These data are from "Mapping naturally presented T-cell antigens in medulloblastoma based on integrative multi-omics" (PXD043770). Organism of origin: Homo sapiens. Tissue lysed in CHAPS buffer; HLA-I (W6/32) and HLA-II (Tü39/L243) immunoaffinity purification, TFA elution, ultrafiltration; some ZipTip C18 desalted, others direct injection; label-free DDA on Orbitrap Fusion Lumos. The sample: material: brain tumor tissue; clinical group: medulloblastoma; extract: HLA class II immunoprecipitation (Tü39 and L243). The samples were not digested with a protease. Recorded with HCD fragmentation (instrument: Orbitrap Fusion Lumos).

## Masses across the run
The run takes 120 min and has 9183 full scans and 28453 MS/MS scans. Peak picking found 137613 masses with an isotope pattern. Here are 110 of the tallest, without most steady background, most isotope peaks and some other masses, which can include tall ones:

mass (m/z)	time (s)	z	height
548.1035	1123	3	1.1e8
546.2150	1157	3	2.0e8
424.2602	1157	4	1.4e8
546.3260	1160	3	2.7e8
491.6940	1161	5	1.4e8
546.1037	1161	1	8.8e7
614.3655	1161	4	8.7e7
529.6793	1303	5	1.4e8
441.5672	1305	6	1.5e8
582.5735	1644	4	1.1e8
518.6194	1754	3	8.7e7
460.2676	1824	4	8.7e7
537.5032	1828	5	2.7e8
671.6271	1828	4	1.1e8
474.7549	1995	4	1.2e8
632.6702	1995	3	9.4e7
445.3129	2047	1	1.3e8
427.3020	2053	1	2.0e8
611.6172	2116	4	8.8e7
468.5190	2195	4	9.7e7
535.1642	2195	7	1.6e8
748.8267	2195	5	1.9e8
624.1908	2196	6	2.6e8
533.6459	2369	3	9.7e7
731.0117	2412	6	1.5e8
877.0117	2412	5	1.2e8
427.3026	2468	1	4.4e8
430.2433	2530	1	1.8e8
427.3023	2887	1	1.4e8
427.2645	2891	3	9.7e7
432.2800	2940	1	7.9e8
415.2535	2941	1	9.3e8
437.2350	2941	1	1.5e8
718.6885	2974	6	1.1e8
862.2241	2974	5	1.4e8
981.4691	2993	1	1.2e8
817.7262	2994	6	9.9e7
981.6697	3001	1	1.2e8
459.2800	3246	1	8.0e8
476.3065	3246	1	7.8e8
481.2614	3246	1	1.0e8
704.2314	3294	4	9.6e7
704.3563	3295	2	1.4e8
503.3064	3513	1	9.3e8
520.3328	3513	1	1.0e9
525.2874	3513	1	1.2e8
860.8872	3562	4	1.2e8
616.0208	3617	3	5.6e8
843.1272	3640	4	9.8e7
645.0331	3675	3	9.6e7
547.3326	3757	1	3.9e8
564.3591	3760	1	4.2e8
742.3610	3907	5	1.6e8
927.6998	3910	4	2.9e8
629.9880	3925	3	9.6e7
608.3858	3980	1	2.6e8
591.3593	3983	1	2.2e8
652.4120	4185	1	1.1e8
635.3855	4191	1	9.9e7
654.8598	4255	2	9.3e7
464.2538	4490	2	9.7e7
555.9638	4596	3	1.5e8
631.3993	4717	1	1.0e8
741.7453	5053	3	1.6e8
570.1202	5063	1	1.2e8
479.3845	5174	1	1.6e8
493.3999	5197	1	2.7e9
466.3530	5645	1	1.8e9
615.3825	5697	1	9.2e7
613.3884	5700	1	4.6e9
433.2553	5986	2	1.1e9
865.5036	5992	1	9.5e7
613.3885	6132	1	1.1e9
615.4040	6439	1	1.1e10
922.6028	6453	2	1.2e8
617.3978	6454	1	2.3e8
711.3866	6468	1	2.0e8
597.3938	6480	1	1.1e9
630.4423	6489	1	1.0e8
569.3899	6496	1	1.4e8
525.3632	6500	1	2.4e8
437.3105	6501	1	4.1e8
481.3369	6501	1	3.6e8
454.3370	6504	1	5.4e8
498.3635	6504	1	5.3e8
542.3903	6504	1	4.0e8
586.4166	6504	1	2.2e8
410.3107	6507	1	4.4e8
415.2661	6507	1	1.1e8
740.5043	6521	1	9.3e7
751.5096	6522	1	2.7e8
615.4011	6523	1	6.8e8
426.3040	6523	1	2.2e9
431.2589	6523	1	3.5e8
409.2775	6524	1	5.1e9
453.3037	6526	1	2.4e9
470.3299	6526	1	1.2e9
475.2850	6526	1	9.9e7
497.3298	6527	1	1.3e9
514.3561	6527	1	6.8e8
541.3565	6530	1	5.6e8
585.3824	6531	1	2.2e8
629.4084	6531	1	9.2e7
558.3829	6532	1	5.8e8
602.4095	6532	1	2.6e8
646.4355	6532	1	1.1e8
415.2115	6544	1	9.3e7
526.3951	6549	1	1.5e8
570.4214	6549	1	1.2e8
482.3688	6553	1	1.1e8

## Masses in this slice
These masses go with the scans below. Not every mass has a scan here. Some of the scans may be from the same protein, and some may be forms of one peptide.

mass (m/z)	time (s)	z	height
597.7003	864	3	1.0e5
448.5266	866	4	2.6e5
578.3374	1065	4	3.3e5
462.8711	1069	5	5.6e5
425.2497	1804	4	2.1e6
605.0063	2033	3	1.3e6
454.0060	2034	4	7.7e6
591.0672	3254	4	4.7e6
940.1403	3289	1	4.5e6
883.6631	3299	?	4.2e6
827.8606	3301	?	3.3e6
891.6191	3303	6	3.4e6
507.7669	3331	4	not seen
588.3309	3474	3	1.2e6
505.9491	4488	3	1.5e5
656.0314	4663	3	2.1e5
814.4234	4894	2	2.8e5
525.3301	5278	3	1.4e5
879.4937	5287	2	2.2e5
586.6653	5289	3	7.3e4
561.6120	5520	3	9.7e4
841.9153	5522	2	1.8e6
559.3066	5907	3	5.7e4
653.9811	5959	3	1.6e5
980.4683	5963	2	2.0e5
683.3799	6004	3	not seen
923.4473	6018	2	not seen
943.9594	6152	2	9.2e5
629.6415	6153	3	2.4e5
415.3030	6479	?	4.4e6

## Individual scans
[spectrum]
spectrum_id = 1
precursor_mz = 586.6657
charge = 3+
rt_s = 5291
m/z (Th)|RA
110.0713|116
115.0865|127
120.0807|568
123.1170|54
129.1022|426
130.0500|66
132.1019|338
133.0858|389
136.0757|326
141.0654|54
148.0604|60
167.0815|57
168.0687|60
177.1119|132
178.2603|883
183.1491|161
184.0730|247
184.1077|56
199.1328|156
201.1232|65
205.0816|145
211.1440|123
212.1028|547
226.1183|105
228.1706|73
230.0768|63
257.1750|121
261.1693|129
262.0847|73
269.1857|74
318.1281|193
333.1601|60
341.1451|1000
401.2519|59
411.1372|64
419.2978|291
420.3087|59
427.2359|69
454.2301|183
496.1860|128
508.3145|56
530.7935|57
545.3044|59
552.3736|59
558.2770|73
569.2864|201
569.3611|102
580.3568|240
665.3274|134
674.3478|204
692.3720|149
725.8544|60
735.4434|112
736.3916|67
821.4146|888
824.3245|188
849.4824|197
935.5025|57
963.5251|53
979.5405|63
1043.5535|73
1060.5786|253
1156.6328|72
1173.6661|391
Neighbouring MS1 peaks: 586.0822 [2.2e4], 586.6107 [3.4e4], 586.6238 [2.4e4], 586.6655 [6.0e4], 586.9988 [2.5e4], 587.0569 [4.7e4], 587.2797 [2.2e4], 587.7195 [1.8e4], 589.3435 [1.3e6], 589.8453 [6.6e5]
Annotation: y1 (132.1019); b2 (211.1440); b5 (508.3145); b7 (735.4434); b8 (849.4824); b10 (1060.5786); b11 (1173.6661); b10-NH3 (1043.5535); b11-NH3 (1156.6328); a2 (183.1491)
Matches:
#1 IPPSILNNPNIPNEII: 0.90
Probably mixed in: M(ox)NSFVNDIFERIAGE, 3+, precursor 586.61. Ions: y1 (148.0604); y2 (205.0816); b2 (262.0847); b4 (496.1860); y5 (545.3044); y6 (674.3478); y7 (821.4146); b7 (824.3245)

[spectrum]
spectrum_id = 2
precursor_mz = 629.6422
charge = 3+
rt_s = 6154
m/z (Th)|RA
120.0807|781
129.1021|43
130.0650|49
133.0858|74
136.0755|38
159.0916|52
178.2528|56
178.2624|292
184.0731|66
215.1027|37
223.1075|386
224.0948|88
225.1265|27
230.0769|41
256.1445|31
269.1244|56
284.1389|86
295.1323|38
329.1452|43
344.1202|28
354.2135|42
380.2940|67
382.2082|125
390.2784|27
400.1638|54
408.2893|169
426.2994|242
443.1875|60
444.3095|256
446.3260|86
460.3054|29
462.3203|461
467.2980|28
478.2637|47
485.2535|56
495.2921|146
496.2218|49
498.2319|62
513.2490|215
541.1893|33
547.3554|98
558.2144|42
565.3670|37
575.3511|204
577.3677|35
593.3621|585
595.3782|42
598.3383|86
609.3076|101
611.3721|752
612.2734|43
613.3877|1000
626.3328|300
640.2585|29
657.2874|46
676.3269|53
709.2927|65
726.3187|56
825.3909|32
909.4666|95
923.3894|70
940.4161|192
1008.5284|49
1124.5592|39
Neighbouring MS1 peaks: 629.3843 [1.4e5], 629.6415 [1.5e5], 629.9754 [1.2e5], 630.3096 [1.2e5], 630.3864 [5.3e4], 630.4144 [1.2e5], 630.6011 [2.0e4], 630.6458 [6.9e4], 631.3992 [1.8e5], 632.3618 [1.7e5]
Annotation: y2 (223.1075); b4 (400.1638); b5 (513.2490); b6 (626.3328); b8 (909.4666); b9 (1008.5284); b5-NH3 (496.2218); b6-NH3 (609.3076); a5 (485.2535); a6 (598.3383); PGN internal (269.1244); VDN internal (329.1452); DNN internal (344.1202); PGNI internal (382.2082); VDNN internal (443.1875); PGNII internal (495.2921); PWVD internal (498.2319); PWVDN internal (612.2734); PWVDNN internal (726.3187); imm F (120.0807); imm W (159.0916)
Matches:
#1 MPGNIIPWVDNNVDVFG: 0.90

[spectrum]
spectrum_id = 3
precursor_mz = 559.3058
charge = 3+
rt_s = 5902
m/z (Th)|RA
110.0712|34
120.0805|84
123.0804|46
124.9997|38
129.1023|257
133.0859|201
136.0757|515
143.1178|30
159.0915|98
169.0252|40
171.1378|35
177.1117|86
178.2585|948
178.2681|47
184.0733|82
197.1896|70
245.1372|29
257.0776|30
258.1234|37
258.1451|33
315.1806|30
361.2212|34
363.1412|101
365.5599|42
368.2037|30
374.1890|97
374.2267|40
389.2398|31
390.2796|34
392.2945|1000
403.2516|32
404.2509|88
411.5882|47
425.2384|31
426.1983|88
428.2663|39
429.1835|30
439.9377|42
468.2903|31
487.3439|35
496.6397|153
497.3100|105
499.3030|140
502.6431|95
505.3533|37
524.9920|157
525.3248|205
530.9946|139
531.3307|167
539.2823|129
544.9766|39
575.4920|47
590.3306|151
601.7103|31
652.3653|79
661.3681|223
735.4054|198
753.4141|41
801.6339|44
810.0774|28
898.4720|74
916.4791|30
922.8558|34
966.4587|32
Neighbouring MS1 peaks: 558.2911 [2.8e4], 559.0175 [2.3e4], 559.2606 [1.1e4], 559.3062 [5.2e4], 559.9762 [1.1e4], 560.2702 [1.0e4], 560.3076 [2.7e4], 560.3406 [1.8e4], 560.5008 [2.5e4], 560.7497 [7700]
Annotation: y4 (404.2509); y5 (590.3306); y6 (661.3681); b4 (426.1983); b5 (539.2823); b6 (652.3653); b7 (753.4141); b8 (916.4791); y3-H2O (258.1451); b7-H2O (735.4054); b8-H2O (898.4720); PVDI internal (425.2384); WKL internal (428.2663); AWKL internal (499.3030); imm Y (136.0757); imm W (159.0915)
Matches:
#1 NPVDILTYVAWKLSG: 0.50
#2 NPVDILTYVAWKISG: 0.50
I/L variants: identical fragment masses.

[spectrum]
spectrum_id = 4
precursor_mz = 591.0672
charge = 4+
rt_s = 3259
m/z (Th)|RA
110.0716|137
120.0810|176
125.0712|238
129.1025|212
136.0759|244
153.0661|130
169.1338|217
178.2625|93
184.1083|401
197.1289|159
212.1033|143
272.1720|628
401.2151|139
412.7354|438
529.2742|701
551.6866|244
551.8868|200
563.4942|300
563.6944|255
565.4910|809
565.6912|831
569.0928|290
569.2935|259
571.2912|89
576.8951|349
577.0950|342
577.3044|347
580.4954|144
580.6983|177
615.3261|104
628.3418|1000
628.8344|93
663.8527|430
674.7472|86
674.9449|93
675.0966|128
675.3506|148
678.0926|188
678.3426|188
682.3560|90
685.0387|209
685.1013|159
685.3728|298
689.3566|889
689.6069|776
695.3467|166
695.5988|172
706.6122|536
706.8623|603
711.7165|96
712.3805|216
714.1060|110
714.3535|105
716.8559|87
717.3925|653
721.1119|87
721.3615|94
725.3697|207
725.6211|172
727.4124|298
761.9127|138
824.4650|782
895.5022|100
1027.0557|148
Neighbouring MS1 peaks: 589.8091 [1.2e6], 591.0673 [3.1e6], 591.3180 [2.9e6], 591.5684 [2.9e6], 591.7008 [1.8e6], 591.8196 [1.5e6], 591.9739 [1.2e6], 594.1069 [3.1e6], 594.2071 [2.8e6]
Annotation: y2 (272.1720); y3 (401.2151); y4 (529.2742); y5 (628.3418); y6 (727.4124); y7 (824.4650); y7++ (412.7354); y8 (895.5022); y17++ (1027.0557); y17+++ (685.0387); y18+++ (717.3925); b2 (212.1033); b12-NH3++ (725.3697); a2 (184.1083); imm F (120.0810); y17+++ iso1 (685.3728)
Matches:
#1 NPPPTIRWFKNDAPVVQEPR: 0.90

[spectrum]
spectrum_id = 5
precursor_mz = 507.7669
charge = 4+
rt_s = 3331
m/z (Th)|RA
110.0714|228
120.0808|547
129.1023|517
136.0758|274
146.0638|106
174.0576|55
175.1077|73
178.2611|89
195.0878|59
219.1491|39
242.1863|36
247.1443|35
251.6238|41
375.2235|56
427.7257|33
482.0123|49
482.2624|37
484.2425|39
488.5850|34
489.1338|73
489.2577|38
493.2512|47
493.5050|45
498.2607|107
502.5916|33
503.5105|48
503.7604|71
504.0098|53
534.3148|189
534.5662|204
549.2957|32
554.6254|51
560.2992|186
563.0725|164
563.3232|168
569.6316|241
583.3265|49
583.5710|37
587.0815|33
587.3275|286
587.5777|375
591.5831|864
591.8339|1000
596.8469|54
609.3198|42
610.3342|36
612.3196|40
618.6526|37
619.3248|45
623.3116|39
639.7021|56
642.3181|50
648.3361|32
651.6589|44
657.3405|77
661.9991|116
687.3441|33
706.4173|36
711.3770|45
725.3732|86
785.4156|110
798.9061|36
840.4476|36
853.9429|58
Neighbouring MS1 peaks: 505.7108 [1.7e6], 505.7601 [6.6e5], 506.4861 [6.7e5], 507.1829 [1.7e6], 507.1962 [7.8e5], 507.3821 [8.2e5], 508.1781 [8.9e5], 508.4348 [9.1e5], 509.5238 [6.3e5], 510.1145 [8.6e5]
Annotation: y2 (175.1077); y6 (687.3441); b4 (484.2425); b9++ (549.2957); b13++ (785.4156); b14++ (853.9429); b14+++ (569.6316); b15+++ (618.6526); parent-NH3++++ (503.5105); imm H (110.0714); imm F (120.0808); parent-NH3++++ iso1 (503.7604); parent-NH3++++ iso2 (504.0098)
Matches:
#1 (ac)-SKPELKEDKMLEVHFVG: 0.90

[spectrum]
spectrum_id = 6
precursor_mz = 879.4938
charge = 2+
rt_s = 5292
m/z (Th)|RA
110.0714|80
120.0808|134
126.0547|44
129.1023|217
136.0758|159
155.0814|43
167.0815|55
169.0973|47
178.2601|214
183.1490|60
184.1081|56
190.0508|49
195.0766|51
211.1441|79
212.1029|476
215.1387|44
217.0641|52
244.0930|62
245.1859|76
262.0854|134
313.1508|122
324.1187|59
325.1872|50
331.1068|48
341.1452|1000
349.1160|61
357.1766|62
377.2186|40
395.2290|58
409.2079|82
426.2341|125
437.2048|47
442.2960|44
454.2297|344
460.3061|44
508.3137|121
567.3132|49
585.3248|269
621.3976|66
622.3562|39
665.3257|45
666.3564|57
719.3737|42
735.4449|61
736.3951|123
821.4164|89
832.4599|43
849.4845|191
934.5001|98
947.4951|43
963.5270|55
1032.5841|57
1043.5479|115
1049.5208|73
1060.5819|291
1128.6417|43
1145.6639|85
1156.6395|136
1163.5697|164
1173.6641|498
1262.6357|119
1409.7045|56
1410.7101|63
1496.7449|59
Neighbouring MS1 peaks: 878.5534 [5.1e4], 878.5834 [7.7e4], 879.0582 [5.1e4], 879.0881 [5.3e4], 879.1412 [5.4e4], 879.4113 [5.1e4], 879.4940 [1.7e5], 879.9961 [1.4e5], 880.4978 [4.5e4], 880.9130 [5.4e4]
The same neutral mass as scan 1, in a different charge state and at about the same time. The peaks in common include that scan's b2, b5, b7, b8, b10 and b11.
Annotation: y2 (245.1859); y5 (585.3248); b2 (211.1441); b4 (395.2290); b5 (508.3137); b6 (621.3976); b7 (735.4449); b8 (849.4845); b10 (1060.5819); b11 (1173.6641); y5-H2O (567.3132); b4-H2O (377.2186); b8-NH3 (832.4599); b10-NH3 (1043.5479); b11-NH3 (1156.6395); a2 (183.1490); a10 (1032.5841); a11 (1145.6639); PNI internal (325.1872); PNE internal (341.1452); NEI internal (357.1766); IPNE internal (454.2297); PPSILN internal (622.3562); PNIPNE internal (665.3257)
Matches:
#1 IPPSILNNPNIPNEII: 0.99
Probably mixed in: M(ox)NSFVNDIFERIAGE, 2+, precursor 879.41. Ions: b2 (262.0854); b3 (349.1160); y7 (821.4164); y8 (934.5001); y9 (1049.5208); y10 (1163.5697); y11 (1262.6357); y12 (1409.7045); y13 (1496.7449)

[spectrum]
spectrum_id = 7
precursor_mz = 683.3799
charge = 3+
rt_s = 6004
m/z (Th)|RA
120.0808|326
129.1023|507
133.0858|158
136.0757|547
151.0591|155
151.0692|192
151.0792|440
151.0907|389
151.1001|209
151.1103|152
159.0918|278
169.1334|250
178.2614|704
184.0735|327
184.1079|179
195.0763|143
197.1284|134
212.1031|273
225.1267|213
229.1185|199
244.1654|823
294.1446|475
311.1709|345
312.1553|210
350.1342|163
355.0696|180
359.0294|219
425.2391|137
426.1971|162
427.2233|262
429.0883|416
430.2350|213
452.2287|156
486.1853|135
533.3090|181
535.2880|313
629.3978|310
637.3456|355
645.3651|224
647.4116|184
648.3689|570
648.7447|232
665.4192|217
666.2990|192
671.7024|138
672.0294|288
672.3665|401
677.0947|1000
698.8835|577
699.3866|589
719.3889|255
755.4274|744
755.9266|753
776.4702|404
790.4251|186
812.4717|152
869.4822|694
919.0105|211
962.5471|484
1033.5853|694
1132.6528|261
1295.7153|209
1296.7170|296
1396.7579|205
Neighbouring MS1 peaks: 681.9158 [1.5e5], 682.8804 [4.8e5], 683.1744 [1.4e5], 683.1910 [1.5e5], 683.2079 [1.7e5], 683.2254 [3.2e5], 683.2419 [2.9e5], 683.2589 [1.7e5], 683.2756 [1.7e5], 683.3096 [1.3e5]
Annotation: y2 (244.1654); y5 (535.2880); y6 (648.3689); y7 (776.4702); y8 (962.5471); y9 (1033.5853); y10 (1132.6528); y11 (1295.7153); y12 (1396.7579); y12++ (698.8835); y13++ (755.4274); y15++ (869.4822); y16++ (919.0105); y17+++ (645.3651); b2 (212.1031); b3 (311.1709); b4 (426.1971); y1-H2O (129.1023); b2-NH3 (195.0763); b3-NH3 (294.1446); a2 (184.1079); PV-CO internal (169.1334); PV internal (197.1284); DI internal (229.1185); PVD internal (312.1553); PVDI internal (425.2391); imm F (120.0808); imm Y (136.0757); imm W (159.0918); y12++ iso1 (699.3866); y13++ iso1 (755.9266); y11 iso1 (1296.7170)
Matches:
#1 NPVDILTYVAWKLSGFPK: 0.50
#2 NPVDILTYVAWKISGFPK: 0.50
I/L variants: identical fragment masses.

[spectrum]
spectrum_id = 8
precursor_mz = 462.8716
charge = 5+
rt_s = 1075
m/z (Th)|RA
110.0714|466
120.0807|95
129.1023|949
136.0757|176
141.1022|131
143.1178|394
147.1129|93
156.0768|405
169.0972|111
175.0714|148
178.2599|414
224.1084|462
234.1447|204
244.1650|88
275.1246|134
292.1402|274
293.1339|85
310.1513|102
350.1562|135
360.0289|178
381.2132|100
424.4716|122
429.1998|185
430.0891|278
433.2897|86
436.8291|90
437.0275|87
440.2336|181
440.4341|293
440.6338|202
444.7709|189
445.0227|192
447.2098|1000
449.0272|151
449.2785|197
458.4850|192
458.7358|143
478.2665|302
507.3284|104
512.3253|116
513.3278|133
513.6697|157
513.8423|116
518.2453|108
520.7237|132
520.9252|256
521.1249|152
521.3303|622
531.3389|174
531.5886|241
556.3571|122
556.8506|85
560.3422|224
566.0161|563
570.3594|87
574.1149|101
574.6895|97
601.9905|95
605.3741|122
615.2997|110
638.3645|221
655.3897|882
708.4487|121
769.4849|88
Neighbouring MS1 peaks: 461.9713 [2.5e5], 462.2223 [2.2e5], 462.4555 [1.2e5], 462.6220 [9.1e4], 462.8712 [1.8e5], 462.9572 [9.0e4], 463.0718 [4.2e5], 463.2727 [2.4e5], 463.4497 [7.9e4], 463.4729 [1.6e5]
Annotation: y1 (156.0768); y2 (293.1339); y3 (350.1562); y4 (447.2098); y4++ (224.1084); y5 (518.2453); y6 (615.2997); b6 (655.3897); b14++ (769.4849); b14+++ (513.3278); b16+++ (566.0161); y2-H2O (275.1246); y4-H2O (429.1998); PGH internal (292.1402); imm H (110.0714)
Matches:
#1 KIRAADKRSKALKASAPAPGHH: 0.90

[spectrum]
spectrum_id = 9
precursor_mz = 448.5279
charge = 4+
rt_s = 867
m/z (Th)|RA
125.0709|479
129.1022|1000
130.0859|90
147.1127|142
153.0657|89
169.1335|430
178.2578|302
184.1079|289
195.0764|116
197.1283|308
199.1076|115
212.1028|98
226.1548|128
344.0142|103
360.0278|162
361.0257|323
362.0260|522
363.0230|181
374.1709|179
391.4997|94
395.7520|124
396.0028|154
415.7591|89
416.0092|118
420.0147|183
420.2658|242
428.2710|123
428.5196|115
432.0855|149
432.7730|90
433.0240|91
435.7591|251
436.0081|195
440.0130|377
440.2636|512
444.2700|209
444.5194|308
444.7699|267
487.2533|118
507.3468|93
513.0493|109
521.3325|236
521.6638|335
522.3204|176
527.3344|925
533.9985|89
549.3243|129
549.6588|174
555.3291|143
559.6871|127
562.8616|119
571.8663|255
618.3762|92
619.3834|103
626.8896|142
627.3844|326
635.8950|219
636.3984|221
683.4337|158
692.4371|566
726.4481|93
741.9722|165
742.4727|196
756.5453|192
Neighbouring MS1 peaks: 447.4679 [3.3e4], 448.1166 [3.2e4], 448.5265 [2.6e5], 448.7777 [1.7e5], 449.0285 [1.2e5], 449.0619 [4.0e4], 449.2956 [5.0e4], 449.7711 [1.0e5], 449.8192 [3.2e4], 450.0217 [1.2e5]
Annotation: y1 (147.1127); y6 (756.5453); y8++ (507.3468); y9++ (571.8663); y10++ (635.8950); y11++ (692.4371); y12++ (741.9722); y13+++ (527.3344); y13++++ (395.7520); y14+++ (559.6871); y14++++ (420.0147); b2 (212.1028); y1-H2O (129.1022); y1-NH3 (130.0859); y9-H2O++ (562.8616); y10-H2O++ (626.8896); y10-NH3++ (627.3844); y11-H2O++ (683.4337); b2-NH3 (195.0764); a2 (184.1079); parent-NH3++++ (444.2700); y13++++ iso1 (396.0028); y14++++ iso1 (420.2658); parent-NH3++++ iso1 (444.5194); parent-NH3++++ iso2 (444.7699); y10++ iso1 (636.3984); y12++ iso1 (742.4727)
Matches:
#1 NPPVIQEEKPKKKKK: 0.99

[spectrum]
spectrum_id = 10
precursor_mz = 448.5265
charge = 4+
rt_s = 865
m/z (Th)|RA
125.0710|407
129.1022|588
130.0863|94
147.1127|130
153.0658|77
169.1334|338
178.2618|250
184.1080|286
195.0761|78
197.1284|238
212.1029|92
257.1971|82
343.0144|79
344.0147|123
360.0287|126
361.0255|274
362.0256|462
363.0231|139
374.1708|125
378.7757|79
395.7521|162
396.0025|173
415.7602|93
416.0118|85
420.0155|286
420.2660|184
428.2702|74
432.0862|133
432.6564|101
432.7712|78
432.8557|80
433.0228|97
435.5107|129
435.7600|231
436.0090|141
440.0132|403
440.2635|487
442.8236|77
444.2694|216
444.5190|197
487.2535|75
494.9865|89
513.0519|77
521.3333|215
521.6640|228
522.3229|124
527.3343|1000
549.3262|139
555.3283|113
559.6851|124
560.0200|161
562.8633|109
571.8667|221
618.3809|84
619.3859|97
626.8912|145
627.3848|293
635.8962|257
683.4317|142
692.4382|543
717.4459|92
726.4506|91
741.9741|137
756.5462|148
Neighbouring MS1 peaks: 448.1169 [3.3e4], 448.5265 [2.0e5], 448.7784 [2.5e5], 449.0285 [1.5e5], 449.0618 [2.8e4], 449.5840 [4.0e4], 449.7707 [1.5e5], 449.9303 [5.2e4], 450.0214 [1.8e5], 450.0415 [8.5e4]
The same precursor as scan 9 and at about the same time. The peaks in common include scan 9's y9++, y10++, y11++, y12++, y13+++, y13++++, y14+++ and y14++++.
Annotation: y1 (147.1127); y6 (756.5462); y6++ (378.7757); y7++ (442.8236); y9++ (571.8667); y10++ (635.8962); y11++ (692.4382); y12++ (741.9741); y12+++ (494.9865); y13+++ (527.3343); y13++++ (395.7521); y14+++ (559.6851); y14++++ (420.0155); b2 (212.1029); y1-H2O (129.1022); y1-NH3 (130.0863); y2-H2O (257.1971); y9-H2O++ (562.8633); y10-H2O++ (626.8912); y10-NH3++ (627.3848); y11-H2O++ (683.4317); b2-NH3 (195.0761); a2 (184.1080); parent-NH3++++ (444.2694); y13++++ iso1 (396.0025); y14++++ iso1 (420.2660); parent-NH3++++ iso1 (444.5190); y14+++ iso1 (560.0200)
Matches:
#1 NPPVIQEEKPKKKKK: 0.99

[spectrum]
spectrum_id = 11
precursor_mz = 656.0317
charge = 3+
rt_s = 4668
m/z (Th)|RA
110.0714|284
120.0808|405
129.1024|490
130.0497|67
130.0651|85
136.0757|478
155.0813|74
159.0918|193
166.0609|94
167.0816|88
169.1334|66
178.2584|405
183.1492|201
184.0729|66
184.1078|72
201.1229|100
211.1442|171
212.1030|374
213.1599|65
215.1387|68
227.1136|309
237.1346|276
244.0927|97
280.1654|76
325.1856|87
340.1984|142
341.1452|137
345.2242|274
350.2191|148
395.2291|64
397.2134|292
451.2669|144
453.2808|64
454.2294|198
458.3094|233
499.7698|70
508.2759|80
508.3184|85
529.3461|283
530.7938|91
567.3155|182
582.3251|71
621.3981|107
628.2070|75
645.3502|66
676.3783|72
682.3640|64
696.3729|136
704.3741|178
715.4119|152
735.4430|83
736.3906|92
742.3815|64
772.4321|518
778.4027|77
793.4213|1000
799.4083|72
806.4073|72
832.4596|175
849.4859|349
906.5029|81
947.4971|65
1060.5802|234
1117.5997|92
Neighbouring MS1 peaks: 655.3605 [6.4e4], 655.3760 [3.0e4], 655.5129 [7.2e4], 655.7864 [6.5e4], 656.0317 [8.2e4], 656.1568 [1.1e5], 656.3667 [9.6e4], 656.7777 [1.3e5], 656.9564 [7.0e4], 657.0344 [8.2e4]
Compared with scan 1, this peptide measures about 208.10 Da heavier. Recurring here: that scan's b2, b5, b7, b8 and b10. Moved by the same mass: scan 1's y1 to 340.1984 (y3 here).
Annotation: y2 (227.1136); y3 (340.1984); y4 (453.2808); y5 (582.3251); y6 (696.3729); y7 (793.4213); y7++ (397.2134); y8 (906.5029); y10 (1117.5997); b2 (211.1442); b4 (395.2291); b5 (508.3184); b6 (621.3981); b7 (735.4430); b8 (849.4859); b10 (1060.5802); b8-NH3 (832.4596); a2 (183.1492); PNI internal (325.1856); PNE internal (341.1452); IPNE internal (454.2294); PNEII internal (567.3155); PNEIIH internal (704.3741); imm H (110.0714)
Matches:
#1 IPPSILNNPNIPNEIIHA: 0.99

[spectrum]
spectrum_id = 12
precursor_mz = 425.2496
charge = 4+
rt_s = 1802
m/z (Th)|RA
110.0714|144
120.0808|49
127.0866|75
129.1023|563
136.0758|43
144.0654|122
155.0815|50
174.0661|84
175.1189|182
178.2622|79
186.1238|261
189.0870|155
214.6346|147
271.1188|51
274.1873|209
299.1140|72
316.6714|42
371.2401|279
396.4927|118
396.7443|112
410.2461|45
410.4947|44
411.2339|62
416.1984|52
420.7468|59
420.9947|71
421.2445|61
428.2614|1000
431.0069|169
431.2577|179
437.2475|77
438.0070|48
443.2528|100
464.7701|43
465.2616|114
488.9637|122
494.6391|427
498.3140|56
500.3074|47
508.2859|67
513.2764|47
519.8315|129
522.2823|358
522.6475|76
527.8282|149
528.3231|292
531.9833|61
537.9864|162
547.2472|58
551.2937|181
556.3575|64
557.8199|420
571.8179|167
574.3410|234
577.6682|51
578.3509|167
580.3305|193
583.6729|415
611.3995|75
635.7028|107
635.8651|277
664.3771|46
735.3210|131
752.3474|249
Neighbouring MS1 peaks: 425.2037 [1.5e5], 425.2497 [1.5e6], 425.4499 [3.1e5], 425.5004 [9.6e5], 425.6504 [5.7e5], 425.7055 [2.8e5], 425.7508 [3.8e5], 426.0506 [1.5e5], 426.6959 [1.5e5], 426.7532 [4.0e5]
Annotation: y1 (175.1189); y2 (274.1873); y3 (371.2401); y3++ (186.1238); y4 (428.2614); y4++ (214.6346); y5 (556.3575); y9++ (519.8315); y13+++ (494.6391); y14+++ (528.3231); y14++++ (396.4927); b5 (547.2472); b8++ (465.2616); b9++ (522.2823); b10++ (571.8179); b11++ (635.8651); b12++ (664.3771); b12+++ (443.2528); y4-NH3 (411.2339); b9-H2O++ (513.2764); a2 (189.0870); parent-H2O++++ (420.7468); parent-NH3++++ (420.9947); GP-CO internal (127.0866); GP internal (155.0815); RNVK internal (498.3140); y14++++ iso1 (396.7443); parent-NH3++++ iso1 (421.2445)
Matches:
#1 DTSRSIIRNVKGPVR: 0.99

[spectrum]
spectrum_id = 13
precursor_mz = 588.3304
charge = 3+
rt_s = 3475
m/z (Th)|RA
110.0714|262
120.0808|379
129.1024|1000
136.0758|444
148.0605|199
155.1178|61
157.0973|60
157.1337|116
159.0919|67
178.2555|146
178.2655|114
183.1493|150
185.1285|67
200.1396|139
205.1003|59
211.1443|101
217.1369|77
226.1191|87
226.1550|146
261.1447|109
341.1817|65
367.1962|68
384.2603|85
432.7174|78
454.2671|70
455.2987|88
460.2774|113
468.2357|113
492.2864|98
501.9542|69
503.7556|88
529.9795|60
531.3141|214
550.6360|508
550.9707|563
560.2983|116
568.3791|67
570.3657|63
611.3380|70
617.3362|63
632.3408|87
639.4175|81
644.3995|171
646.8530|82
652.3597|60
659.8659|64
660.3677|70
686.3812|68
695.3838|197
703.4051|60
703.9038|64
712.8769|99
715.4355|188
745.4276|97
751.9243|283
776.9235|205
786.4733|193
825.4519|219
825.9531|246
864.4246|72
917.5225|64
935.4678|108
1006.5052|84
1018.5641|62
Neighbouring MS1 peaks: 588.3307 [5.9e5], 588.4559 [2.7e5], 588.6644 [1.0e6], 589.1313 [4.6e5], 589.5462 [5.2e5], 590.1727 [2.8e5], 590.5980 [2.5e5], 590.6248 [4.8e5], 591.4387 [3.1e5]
Annotation: y1 (148.0605); y2 (261.1447); y4 (460.2774); y5 (531.3141); y6 (644.3995); y7 (715.4355); y8 (786.4733); y9 (917.5225); y10 (1018.5641); y13++ (712.8769); y14++ (776.9235); y15++ (825.4519); y15+++ (550.6360); b2 (211.1443); b4 (454.2671); b5 (617.3362); b6 (745.4276); b10++ (560.2983); b12++ (652.3597); b14++ (751.9243); y12-NH3++ (646.8530); a2 (183.1493); PKD internal (341.1817); ALAK internal (384.2603); PKDYK internal (632.3408); imm Y (136.0758); y15+++ iso1 (550.9707); y15++ iso1 (825.9531)
Matches:
#1 IPKDYKTMAALAKAIE: 0.99

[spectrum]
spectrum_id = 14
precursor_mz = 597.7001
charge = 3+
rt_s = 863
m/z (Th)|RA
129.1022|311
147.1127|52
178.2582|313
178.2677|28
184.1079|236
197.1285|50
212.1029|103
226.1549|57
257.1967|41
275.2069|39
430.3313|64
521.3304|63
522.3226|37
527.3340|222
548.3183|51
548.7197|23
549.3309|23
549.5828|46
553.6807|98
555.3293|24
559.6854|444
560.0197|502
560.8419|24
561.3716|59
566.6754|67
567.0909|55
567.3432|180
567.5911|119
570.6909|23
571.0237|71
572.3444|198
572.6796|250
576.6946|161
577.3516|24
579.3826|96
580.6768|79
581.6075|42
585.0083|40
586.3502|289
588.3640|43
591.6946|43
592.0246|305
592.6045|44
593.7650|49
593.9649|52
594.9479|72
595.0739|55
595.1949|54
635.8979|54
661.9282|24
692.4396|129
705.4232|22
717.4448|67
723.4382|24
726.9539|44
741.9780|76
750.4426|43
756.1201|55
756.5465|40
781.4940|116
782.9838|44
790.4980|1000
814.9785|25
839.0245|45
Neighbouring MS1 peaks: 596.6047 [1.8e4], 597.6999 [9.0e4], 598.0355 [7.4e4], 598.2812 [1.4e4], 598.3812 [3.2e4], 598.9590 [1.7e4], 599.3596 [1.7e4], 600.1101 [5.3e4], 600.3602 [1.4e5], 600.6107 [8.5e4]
Same neutral mass as scan 10, in a different charge state and at about the same time. Recurring here: scan 10's b2, y1, y6, y10++, y11++, y12++, y13+++ and y14+++.
Annotation: y1 (147.1127); y2 (275.2069); y6 (756.5465); y10++ (635.8979); y11++ (692.4396); y12++ (741.9780); y13++ (790.4980); y13+++ (527.3340); y14++ (839.0245); y14+++ (559.6854); b2 (212.1029); y1-H2O (129.1022); y2-H2O (257.1967); y13-H2O++ (781.4940); a2 (184.1079); parent-H2O+++ (591.6946); parent-NH3+++ (592.0246); y14+++ iso1 (560.0197)
Matches:
#1 NPPVIQEEKPKKKKK: 0.99

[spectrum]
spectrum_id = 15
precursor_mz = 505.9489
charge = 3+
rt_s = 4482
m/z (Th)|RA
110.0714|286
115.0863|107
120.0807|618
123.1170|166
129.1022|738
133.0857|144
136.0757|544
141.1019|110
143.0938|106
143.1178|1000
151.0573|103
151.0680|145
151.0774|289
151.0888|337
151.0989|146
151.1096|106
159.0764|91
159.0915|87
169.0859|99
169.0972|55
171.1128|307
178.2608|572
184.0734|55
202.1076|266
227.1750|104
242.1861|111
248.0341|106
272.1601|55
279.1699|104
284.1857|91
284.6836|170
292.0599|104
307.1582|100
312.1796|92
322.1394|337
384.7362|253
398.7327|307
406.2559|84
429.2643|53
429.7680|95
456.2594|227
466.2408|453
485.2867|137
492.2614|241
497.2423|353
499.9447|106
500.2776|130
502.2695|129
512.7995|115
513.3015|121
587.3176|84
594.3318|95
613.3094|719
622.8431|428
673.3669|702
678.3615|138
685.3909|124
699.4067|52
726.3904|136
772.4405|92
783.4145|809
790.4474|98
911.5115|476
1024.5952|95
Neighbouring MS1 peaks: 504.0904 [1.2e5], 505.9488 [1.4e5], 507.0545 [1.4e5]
Annotation: y4 (466.2408); y5 (613.3094); y5++ (307.1582); y6 (726.3904); y7 (783.4145); y8 (911.5115); y8++ (456.2594); y9 (1024.5952); y9++ (512.7995); y10++ (594.3318); y11++ (622.8431); y12++ (673.3669); b2 (171.1128); b3 (272.1601); b8 (790.4474); b6-H2O (587.3176); b8-H2O (772.4405); a2 (143.1178); parent-H2O+++ (499.9447); parent-NH3+++ (500.2776); TG internal (159.0764); IK internal (242.1861); TGY internal (322.1394); imm F (120.0807); imm Y (136.0757); y9++ iso1 (513.3015)
Matches:
#1 GLTGYIKGIFGFRS: 0.99

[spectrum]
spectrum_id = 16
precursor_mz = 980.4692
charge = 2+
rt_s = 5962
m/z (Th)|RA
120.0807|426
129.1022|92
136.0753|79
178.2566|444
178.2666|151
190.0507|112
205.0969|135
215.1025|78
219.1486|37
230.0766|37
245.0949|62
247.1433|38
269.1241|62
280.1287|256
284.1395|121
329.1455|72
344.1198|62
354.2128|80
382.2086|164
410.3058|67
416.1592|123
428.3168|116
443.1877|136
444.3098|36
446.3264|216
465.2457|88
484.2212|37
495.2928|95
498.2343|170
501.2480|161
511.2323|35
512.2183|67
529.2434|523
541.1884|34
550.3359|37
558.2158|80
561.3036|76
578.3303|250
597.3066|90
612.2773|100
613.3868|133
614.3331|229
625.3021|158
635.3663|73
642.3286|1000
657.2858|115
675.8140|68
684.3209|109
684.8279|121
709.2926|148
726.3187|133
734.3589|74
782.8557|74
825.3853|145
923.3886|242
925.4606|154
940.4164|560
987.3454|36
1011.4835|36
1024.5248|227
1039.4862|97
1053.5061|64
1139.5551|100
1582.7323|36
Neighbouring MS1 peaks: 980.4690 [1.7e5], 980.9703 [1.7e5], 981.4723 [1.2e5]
Annotation: y3 (280.1287); b2 (245.0949); b4 (416.1592); b5 (529.2434); b6 (642.3286); b8 (925.4606); b9 (1024.5248); b10 (1139.5551); b5-CH4SO (465.2457); b5-H2O (511.2323); b5-NH3 (512.2183); b6-CH4SO (578.3303); b6-NH3 (625.3021); a5 (501.2480); a6 (614.3331); PGN internal (269.1241); VDN internal (329.1455); DNN internal (344.1198); PGNI internal (382.2086); VDNN internal (443.1877); PGNII internal (495.2928); PWVD internal (498.2343); PWVDN internal (612.2773); PWVDNN internal (726.3187); imm F (120.0807)
Matches:
#1 M(ox)PGNIIPWVDNNVDVFGG: 0.85
#2 MP(ox)GNIIPWVDNNVDVFGG: 0.05
Positional isomers that this scan does not fully resolve.

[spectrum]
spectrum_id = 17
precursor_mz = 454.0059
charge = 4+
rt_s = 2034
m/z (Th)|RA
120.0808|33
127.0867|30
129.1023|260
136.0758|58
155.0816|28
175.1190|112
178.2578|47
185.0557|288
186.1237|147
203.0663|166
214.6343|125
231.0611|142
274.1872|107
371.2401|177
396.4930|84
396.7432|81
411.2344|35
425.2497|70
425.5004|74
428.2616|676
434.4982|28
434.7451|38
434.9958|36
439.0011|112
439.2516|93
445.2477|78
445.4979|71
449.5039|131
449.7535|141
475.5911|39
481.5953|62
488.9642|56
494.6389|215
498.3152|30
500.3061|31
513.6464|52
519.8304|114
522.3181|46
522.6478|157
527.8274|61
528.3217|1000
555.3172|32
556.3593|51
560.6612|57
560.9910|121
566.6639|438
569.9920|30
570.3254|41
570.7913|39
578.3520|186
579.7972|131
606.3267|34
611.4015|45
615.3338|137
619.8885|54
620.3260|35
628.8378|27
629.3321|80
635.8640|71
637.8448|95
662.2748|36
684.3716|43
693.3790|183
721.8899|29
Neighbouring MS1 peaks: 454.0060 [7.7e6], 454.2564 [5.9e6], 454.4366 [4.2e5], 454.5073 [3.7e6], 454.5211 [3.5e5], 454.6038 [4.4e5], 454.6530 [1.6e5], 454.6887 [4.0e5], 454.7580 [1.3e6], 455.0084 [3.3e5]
Compared with scan 12, the neutral mass is about 115.03 Da heavier. Recurring here: that scan's y3++, y4, y4++, y5, y9++, y13+++, y14+++ and y14++++. Shifted by that mass, divided by the ion's charge: that scan's b5 to 662.2748 (b6 here), b9++ to 579.7972 (b10++ here), b10++ to 629.3321 (b11++ here), b11++ to 693.3790 (b12++ here), b12++ to 721.8899 (b13++ here).
Annotation: y1 (175.1190); y2 (274.1872); y3 (371.2401); y3++ (186.1237); y4 (428.2616); y4++ (214.6343); y5 (556.3593); y9++ (519.8304); y11++ (619.8885); y13+++ (494.6389); y14+++ (528.3217); y14++++ (396.4930); y15+++ (566.6639); y15++++ (425.2497); b2 (231.0611); b6 (662.2748); b10++ (579.7972); b11++ (629.3321); b12++ (693.3790); b13++ (721.8899); b13+++ (481.5953); y4-NH3 (411.2344); b10-H2O++ (570.7913); b11-H2O++ (620.3260); b12-H2O++ (684.3716); a2 (203.0663); parent-H2O++++ (449.5039); parent-NH3++++ (449.7535); GP-CO internal (127.0867); GP internal (155.0816); RNVK internal (498.3152); y14++++ iso1 (396.7432); y15++++ iso1 (425.5004)
Matches:
#1 DDTSRSIIRNVKGPVR: 0.99

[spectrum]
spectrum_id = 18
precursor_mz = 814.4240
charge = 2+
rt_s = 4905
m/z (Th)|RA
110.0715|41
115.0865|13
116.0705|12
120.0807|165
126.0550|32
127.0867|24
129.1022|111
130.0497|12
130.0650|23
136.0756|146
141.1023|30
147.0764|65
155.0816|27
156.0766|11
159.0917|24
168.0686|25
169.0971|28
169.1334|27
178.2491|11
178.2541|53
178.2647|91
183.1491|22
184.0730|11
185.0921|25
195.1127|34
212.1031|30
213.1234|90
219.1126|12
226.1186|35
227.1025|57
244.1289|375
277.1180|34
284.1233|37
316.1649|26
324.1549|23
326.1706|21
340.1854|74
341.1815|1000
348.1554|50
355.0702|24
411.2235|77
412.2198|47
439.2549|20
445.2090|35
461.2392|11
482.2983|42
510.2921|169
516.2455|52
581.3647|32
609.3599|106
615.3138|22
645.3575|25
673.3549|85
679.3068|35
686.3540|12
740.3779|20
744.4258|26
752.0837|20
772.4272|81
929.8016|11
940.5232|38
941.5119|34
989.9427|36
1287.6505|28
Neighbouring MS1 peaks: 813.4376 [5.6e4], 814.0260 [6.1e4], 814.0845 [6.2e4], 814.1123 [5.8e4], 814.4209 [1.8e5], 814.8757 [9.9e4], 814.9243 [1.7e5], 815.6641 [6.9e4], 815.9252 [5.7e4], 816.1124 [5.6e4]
Annotation: y1 (147.0764); y2 (244.1289); y3 (341.1815); y4 (412.2198); b3 (326.1706); b4 (439.2549); b5 (510.2921); b6 (609.3599); b7 (772.4272); b12 (1287.6505); y1-NH3 (130.0497); y2-H2O (226.1186); y2-NH3 (227.1025); y3-NH3 (324.1549); a2 (169.1334); a5 (482.2983); a6 (581.3647); a7 (744.4258); PA-CO internal (141.1023); PA internal (169.0971); PP internal (195.1127); AF internal (219.1126); FE internal (277.1180); PAF internal (316.1649); PEI internal (340.1854); AFE internal (348.1554); PEIA internal (411.2235); PAFE internal (445.2090); PAFEA internal (516.2455); PEIAVY internal (673.3549); imm F (120.0807); imm Y (136.0756)
Matches:
#1 VPEIAVYPAFEAPPQ: 0.99

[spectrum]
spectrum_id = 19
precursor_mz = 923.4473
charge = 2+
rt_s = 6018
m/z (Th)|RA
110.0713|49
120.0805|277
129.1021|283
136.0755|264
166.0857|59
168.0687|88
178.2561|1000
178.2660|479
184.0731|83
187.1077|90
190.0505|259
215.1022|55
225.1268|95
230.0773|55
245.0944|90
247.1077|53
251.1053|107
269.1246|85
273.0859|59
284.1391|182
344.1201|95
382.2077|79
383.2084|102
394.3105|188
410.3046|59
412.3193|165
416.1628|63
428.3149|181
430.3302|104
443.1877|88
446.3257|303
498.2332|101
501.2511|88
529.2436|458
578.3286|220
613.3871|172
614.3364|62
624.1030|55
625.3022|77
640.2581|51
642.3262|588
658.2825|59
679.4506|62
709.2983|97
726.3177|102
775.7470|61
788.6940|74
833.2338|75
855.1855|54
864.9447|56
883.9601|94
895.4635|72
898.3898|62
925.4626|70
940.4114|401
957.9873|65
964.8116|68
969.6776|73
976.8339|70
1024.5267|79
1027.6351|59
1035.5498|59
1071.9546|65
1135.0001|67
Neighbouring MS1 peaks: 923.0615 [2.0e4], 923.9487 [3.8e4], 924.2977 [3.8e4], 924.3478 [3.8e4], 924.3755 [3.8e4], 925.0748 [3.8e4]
Against scan 16, the neutral mass is about 114.04 Da lighter. The peaks in common include that scan's b2, b4, b5, b6, b8 and b9. Moved by the same mass: scan 16's y3 to 166.0857 (y1 here).
Annotation: y1 (166.0857); b2 (245.0944); b4 (416.1628); b5 (529.2436); b6 (642.3262); b8 (925.4626); b9 (1024.5267); b6-CH4SO (578.3286); b6-NH3 (625.3022); a5 (501.2511); a6 (614.3364); imm F (120.0805)
Matches:
#1 M(ox)PGNIIPWVDNNVDVF: 0.80
#2 MP(ox)GNIIPWVDNNVDVF: 0.10
Positional isomers that this scan does not fully resolve.

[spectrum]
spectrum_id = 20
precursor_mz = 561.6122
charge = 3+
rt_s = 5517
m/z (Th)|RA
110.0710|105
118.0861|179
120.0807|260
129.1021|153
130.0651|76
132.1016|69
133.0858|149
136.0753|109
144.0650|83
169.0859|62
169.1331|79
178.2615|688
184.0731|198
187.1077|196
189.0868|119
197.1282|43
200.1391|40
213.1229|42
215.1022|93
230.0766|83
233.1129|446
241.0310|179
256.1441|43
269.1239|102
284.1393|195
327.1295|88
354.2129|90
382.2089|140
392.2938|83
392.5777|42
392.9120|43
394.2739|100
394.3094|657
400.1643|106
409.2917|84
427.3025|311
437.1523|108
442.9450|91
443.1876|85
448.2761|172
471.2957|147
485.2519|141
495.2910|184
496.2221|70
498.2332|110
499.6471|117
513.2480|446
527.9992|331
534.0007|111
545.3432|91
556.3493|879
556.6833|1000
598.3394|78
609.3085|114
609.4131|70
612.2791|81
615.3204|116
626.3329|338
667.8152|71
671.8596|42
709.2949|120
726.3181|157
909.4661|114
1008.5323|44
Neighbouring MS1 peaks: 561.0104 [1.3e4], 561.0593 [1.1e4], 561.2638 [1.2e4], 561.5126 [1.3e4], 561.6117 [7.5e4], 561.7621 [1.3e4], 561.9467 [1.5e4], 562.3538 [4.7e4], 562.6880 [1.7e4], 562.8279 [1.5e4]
Relative to scan 2, the neutral mass is about 204.09 Da lighter. The peaks in common include that scan's b4, b5, b6, b8 and b9.
Annotation: y1 (118.0861); y2 (233.1129); b4 (400.1643); b5 (513.2480); b6 (626.3329); b8 (909.4661); b9 (1008.5323); y2-H2O (215.1022); b5-NH3 (496.2221); b6-NH3 (609.3085); a5 (485.2519); a6 (598.3394)
Matches:
#1 MPGNIIPWVDNNVDV: 0.99

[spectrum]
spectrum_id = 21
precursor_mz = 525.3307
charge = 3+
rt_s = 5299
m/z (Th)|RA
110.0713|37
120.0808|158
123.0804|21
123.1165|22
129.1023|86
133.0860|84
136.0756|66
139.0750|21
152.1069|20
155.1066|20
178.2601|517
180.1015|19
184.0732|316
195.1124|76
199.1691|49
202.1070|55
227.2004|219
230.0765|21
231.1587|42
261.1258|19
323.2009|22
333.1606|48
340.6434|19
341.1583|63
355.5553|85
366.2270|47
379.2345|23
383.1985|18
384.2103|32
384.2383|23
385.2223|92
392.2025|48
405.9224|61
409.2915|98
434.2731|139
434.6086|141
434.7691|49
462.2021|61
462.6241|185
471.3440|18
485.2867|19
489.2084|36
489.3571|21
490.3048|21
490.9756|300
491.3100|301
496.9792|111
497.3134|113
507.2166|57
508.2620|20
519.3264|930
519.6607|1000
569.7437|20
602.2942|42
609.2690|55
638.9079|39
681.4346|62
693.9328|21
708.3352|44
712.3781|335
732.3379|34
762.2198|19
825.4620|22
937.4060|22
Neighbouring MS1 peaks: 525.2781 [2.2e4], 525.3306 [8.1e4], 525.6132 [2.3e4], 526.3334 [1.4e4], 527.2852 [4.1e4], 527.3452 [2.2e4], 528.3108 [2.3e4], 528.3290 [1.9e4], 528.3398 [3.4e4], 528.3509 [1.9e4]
Annotation: none
Matches: unassigned

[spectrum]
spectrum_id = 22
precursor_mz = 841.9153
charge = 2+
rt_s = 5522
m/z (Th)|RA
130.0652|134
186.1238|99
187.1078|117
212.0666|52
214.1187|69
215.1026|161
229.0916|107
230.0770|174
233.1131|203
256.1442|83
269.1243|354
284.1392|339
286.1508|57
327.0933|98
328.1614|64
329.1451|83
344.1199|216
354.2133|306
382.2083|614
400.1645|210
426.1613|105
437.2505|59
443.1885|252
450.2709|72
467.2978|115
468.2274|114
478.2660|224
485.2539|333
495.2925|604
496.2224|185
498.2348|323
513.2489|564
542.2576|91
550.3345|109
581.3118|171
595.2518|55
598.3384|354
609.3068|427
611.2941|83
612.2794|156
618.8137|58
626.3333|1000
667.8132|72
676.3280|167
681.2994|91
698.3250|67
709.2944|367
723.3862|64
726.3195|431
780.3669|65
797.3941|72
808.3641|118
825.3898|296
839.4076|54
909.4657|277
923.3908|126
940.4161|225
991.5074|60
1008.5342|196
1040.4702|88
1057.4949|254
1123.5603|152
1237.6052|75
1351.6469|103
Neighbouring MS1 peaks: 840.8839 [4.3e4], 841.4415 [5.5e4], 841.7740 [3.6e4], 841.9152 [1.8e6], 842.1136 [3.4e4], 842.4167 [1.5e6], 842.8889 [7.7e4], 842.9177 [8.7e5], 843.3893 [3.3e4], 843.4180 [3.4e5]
The same neutral mass as scan 20, in a different charge state and at about the same time. Recurring here: scan 20's b4, b5, b6, b8, b9 and y2.
Annotation: y2 (233.1131); y9 (1057.4949); b4 (400.1645); b5 (513.2489); b6 (626.3333); b7 (723.3862); b8 (909.4657); b9 (1008.5342); b10 (1123.5603); b11 (1237.6052); b12 (1351.6469); y2-H2O (215.1026); y5-H2O (542.2576); y9-NH3 (1040.4702); b5-NH3 (496.2224); b6-NH3 (609.3068); b9-NH3 (991.5074); a5 (485.2539); a6 (598.3384); PGN internal (269.1243); NNV internal (328.1614); VDN internal (329.1451); DNN internal (344.1199); PGNI internal (382.2083); VDNN internal (443.1885); PGNII internal (495.2925); PWVD internal (498.2348); PWVDN internal (612.2794); PWVDNN internal (726.3195)
Matches:
#1 MPGNIIPWVDNNVDV: 0.98

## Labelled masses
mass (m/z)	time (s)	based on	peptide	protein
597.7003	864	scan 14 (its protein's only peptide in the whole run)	NPPVIQEEKPKKKKK	PDIA3 (rests on one peptide)
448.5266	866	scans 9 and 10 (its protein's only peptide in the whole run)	NPPVIQEEKPKKKKK	PDIA3 (rests on one peptide)
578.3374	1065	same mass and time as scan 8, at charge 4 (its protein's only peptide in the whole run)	KIRAADKRSKALKASAPAPGHH	ATP5MJ (rests on one peptide)
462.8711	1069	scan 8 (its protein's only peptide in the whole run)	KIRAADKRSKALKASAPAPGHH	ATP5MJ (rests on one peptide)
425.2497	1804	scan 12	DTSRSIIRNVKGPVR	RPS28
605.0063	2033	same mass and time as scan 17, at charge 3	DDTSRSIIRNVKGPVR	RPS28
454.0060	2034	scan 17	DDTSRSIIRNVKGPVR	RPS28
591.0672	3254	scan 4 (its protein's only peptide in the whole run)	NPPPTIRWFKNDAPVVQEPR	ROR1 (rests on one peptide)
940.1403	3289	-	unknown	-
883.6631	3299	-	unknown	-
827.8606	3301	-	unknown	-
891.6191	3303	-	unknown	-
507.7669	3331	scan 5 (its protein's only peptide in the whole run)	(ac)-SKPELKEDKMLEVHFVG	ORC2 (rests on one peptide)
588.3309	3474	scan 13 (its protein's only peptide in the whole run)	IPKDYKTMAALAKAIE	PRKAR1A (rests on one peptide)
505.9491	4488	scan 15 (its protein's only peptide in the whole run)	GLTGYIKGIFGFRS	SRP68 (rests on one peptide)
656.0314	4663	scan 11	IPPSILNNPNIPNEIIHA	HNRNPM
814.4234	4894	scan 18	VPEIAVYPAFEAPPQ	LAPTM4A
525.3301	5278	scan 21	unknown	-
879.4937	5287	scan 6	IPPSILNNPNIPNEII	HNRNPM
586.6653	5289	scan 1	IPPSILNNPNIPNEII	HNRNPM
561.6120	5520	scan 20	MPGNIIPWVDNNVDV	NPTX2
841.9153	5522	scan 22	MPGNIIPWVDNNVDV	NPTX2
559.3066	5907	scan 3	NPVDILTYVAWKLSG (I or L uncertain)	LDHAL6A (or a close relative)
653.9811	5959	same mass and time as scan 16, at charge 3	M(ox)PGNIIPWVDNNVDVFGG (site uncertain)	NPTX2
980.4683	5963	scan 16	M(ox)PGNIIPWVDNNVDVFGG (site uncertain)	NPTX2
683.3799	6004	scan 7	NPVDILTYVAWKLSGFPK (I or L uncertain)	LDHAL6A (or a close relative)
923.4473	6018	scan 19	M(ox)PGNIIPWVDNNVDVF (site uncertain)	NPTX2
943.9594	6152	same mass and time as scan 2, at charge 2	MPGNIIPWVDNNVDVFG	NPTX2
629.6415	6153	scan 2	MPGNIIPWVDNNVDVFG	NPTX2
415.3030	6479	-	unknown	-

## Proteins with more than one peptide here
- Scans 1, 6 and 11: 2 peptides of Heterogeneous nuclear ribonucleoprotein M (HNRNPM, P52272). These scans cover residues 179-196 of its 730 residues.
- Scans 2, 16, 19, 20 and 22: 4 peptides of Neuronal pentraxin-2 (NPTX2, P47972). These scans cover residues 398-415 of its 431 residues.
- Scans 3 and 7: 2 peptides of L-lactate dehydrogenase A-like 6A (LDHAL6A, Q6ZMR3). These scans cover residues 138-155 of its 332 residues. Each could also come from a close relative.
- Scans 12 and 17: 2 peptides of Small ribosomal subunit protein eS28 (RPS28, P62857). These scans cover residues 36-51 of its 69 residues.